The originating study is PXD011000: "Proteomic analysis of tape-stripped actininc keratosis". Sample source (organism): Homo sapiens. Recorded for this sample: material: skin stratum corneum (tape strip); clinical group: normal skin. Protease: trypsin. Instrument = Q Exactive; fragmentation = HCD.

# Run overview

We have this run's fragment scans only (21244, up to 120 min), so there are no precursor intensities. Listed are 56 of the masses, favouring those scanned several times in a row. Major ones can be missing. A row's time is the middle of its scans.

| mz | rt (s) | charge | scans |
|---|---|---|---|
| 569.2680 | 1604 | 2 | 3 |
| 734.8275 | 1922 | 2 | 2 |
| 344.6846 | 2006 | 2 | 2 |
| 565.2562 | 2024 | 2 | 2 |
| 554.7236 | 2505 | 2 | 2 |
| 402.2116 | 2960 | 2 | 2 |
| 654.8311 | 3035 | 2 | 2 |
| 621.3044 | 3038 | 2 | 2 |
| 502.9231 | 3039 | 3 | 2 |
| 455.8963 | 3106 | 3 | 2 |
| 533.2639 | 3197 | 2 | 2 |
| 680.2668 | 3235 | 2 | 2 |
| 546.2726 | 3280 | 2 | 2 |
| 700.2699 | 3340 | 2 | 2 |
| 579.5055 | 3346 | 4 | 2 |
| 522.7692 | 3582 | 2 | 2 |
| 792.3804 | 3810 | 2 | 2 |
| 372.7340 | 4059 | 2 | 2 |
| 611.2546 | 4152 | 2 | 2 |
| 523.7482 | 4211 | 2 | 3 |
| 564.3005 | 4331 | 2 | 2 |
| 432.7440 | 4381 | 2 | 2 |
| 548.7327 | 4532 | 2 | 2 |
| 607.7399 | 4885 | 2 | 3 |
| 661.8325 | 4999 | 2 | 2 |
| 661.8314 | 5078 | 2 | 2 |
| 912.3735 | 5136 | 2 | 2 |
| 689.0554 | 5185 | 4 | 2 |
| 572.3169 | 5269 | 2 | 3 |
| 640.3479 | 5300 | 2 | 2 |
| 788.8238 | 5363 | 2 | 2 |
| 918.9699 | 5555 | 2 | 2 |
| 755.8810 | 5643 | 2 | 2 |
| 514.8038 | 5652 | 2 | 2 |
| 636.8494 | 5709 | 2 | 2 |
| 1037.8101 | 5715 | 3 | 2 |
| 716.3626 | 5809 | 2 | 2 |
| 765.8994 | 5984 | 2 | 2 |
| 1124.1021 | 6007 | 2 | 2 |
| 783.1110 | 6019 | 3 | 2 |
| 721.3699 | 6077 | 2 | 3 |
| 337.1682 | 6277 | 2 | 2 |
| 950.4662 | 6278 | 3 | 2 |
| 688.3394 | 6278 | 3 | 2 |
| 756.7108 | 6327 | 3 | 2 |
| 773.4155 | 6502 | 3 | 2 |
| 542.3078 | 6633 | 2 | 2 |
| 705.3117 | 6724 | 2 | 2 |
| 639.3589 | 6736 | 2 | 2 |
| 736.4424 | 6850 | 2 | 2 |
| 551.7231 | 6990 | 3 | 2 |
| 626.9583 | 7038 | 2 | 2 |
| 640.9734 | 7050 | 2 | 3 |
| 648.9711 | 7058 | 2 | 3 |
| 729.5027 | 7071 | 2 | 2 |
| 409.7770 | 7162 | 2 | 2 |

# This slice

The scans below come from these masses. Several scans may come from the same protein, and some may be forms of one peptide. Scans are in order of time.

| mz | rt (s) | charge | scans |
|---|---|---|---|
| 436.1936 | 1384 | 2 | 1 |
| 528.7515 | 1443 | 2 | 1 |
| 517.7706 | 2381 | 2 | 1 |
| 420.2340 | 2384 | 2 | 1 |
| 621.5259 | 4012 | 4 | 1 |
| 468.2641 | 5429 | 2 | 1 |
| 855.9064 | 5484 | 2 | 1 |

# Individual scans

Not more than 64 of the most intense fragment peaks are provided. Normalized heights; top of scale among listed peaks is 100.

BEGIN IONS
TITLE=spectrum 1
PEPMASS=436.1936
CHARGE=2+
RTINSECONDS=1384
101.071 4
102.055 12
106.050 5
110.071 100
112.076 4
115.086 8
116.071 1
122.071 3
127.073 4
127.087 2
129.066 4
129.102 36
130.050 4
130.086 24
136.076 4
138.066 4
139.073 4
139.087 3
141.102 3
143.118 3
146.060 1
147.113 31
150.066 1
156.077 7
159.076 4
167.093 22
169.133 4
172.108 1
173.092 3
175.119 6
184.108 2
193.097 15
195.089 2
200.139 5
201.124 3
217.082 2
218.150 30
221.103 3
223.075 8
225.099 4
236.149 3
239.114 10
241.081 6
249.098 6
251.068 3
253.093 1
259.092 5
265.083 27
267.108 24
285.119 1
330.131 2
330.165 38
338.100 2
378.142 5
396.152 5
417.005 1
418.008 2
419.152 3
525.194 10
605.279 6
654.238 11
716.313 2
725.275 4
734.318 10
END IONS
Fragment ions:
147.113,y1+
218.150,y2+
605.279,y5+
734.318,y6+
267.108,b2+
396.152,b3+
525.194,b4+
654.238,b5+
725.275,b6+
129.102,y1-H2O+
130.086,y1-NH3+
200.139,y2-H2O+
201.124,y2-NH3+
330.165,y3-NH3+
716.313,y6-H2O+
249.098,b2-H2O+
378.142,b3-H2O+
239.114,a2+
241.081,internal EE-H2O
259.092,internal EE
330.131,internal EEA
102.055,imm E
110.071,imm H
Candidate sequences:
* HEEEEAK: 0.99

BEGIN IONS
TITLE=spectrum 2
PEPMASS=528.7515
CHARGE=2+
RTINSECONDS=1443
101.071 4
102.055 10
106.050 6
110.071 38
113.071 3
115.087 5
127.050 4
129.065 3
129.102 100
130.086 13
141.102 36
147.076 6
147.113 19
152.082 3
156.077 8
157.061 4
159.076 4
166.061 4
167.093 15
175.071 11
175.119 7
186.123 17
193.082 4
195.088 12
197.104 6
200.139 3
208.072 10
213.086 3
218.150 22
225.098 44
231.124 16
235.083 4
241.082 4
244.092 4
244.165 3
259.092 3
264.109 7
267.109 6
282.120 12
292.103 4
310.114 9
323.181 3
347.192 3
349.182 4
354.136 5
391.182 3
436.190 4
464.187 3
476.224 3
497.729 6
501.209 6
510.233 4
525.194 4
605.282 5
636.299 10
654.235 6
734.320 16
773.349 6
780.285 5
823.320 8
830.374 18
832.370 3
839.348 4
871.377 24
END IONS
Compared with scan 1, the neutral mass is about 185.12 Da heavier. Shared peaks include that scan's y1+, y2+, y5+ and y6+. Shifted by that mass: scan 1's b5+ to 839.348 (b6+ here).
Fragment ions:
147.113,y1+
218.150,y2+
347.192,y3+
605.282,y5+
734.320,y6+
871.377,y7+
436.190,y7++
186.123,b1+
323.181,b2+
839.348,b6+
129.102,y1-H2O+
130.086,y1-NH3+
200.139,y2-H2O+
525.194,internal HEEE
102.055,imm E
110.071,imm H
Candidate sequences:
* (cam)-KHEEEEAK: 0.80
* K(cam)HEEEEAK: 0.10

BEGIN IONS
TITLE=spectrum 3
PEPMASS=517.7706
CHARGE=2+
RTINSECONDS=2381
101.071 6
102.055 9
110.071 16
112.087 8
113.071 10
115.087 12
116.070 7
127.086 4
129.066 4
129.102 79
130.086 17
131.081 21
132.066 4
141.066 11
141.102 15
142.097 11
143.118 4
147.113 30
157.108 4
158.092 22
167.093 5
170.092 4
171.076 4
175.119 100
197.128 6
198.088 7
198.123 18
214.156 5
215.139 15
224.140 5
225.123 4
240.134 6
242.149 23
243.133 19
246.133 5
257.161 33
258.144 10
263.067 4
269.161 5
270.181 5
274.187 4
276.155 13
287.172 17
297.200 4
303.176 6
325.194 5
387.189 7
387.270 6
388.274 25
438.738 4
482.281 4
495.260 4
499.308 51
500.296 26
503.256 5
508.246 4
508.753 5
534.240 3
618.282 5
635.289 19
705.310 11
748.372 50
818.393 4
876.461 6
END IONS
Fragment ions:
147.113,y1+
276.155,y2+
534.240,y4+
635.289,y5+
748.372,y6+
876.461,y7+
438.738,y7++
287.172,b2+
129.102,y1-H2O+
130.086,y1-NH3+
258.144,y2-H2O+
387.189,y3-H2O+
269.161,b2-H2O+
242.149,b4-H2O++
131.081,a1+
102.055,imm E
Candidate sequences:
* (cam)-TKLTEEEK: 0.85
* anything else: 0.15

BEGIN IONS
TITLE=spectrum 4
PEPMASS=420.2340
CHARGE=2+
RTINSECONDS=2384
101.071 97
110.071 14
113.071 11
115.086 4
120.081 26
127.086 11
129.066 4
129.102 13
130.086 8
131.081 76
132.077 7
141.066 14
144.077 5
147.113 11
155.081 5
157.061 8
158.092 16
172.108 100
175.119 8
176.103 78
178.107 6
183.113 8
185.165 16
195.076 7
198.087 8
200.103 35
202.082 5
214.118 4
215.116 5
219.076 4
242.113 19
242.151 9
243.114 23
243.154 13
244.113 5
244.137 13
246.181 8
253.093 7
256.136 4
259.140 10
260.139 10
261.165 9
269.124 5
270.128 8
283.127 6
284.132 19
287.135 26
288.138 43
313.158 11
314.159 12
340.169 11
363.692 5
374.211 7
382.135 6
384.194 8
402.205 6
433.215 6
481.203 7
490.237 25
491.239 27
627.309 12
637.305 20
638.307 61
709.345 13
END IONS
Fragment ions:
147.113,y1+
246.181,y2+
627.309,y5+
314.159,y5++
363.692,y6++
129.102,y1-H2O+
130.086,y1-NH3+
709.345,y6-NH3+
185.165,a2+
110.071,imm H
Candidate sequences:
* IVHDEVK: 0.55
* anything else: 0.45

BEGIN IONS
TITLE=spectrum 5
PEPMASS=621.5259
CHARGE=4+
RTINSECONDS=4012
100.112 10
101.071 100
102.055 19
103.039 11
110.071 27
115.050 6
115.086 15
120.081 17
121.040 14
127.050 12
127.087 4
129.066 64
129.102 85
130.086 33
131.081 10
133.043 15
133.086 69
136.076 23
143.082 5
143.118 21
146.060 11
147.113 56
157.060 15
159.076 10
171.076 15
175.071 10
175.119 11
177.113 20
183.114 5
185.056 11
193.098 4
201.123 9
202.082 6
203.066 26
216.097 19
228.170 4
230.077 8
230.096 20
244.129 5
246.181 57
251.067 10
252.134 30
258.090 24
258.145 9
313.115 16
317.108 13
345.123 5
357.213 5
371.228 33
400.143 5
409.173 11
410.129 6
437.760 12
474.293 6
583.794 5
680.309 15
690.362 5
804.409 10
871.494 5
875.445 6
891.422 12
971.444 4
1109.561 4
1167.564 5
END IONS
Fragment ions:
147.113,y1+
246.181,y2+
474.293,y4+
690.362,y6+
804.409,y7+
875.445,y8+
1109.561,y10+
583.794,y11++
891.422,y16++
971.444,y17++
680.309,y18+++
129.066,b2+
216.097,b3+
129.102,y1-H2O+
130.086,y1-NH3+
228.170,y2-H2O+
357.213,y3-H2O+
313.115,b4-H2O+
101.071,a2+
131.081,internal AS-CO
159.076,internal AS
175.071,internal SD-CO
185.056,internal SD-H2O
202.082,internal NS
203.066,internal SD
230.077,internal DN
230.096,internal PC(cam)-CO
258.090,internal PC(cam)
317.108,internal SDN
345.123,internal PC(cam)S
102.055,imm E
110.071,imm H
133.043,imm C(cam)
136.076,imm Y
Candidate sequences:
* GASDNPC(cam)SEVYHGPHANSEVEVK: 0.99

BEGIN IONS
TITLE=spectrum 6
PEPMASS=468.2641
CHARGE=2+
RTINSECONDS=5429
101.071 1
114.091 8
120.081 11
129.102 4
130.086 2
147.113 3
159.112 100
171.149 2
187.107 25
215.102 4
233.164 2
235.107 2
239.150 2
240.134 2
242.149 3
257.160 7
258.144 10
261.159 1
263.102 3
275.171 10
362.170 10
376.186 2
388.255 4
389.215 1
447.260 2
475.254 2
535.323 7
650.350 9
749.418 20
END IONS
Fragment ions:
147.113,y1+
275.171,y2+
388.255,y3+
535.323,y4+
650.350,y5+
749.418,y6+
187.107,b2+
129.102,y1-H2O+
130.086,y1-NH3+
257.160,y2-H2O+
258.144,y2-NH3+
159.112,a2+
215.102,internal VD
233.164,internal FI-CO
235.107,internal DF-CO
242.149,internal IQ
261.159,internal FI
263.102,internal DF
362.170,internal VDF
376.186,internal DFI
389.215,internal FIQ
475.254,internal VDFI
101.071,imm Q
120.081,imm F
Candidate sequences:
* SVVDFIQK: 0.99

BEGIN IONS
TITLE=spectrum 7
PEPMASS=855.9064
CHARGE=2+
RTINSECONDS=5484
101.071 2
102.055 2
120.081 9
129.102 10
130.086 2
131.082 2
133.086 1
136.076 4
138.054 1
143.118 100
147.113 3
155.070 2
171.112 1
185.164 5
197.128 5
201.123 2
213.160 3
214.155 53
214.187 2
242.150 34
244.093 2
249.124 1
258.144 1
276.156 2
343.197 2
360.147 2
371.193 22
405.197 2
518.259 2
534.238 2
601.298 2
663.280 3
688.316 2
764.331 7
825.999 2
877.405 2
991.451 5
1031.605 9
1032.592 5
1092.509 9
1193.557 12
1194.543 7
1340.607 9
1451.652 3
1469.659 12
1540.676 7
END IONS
Fragment ions:
147.113,y1+
276.156,y2+
405.197,y3+
534.238,y4+
663.280,y5+
764.331,y6+
877.405,y7+
991.451,y8+
1092.509,y9+
1193.557,y10+
1340.607,y11+
1469.659,y12+
1540.676,y13+
171.112,b1+
242.150,b2+
371.193,b3+
518.259,b4+
129.102,y1-H2O+
130.086,y1-NH3+
258.144,y2-H2O+
1451.652,y12-H2O+
601.298,b5-H2O+
143.118,a1+
214.155,a2+
343.197,a3+
249.124,internal FT
102.055,imm E
120.081,imm F
Candidate sequences:
* (cam)-IAEFTTNLTEEEEK: 0.80
* anything else: 0.20

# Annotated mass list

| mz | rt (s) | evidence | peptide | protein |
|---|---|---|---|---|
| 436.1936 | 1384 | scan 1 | HEEEEAK | PSMA4 |
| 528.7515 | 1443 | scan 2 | (cam)-KHEEEEAK (site uncertain) | PSMA4 |
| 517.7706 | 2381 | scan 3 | (cam)-TKLTEEEK | CSN1S2 of Bos taurus, a contaminant |
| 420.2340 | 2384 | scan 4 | IVHDEVK (uncertain) | PSMA3, if the peptide is right |
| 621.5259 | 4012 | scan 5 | GASDNPC(cam)SEVYHGPHANSEVEVK | CPA4 |
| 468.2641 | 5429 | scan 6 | SVVDFIQK | CPA4 |
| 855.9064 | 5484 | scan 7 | (cam)-IAEFTTNLTEEEEK (uncertain) | MYH9, if the peptide is right |

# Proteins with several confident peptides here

- Scans 1 and 2: 2 peptides of Proteasome subunit alpha type-4 (PSMA4, P25789). These scans cover residues 239-246 of its 261 residues.
- Scans 5 and 6: 2 peptides of Carboxypeptidase A4 (CPA4, Q9UI42). These scans cover residues 267-297 of its 421 residues.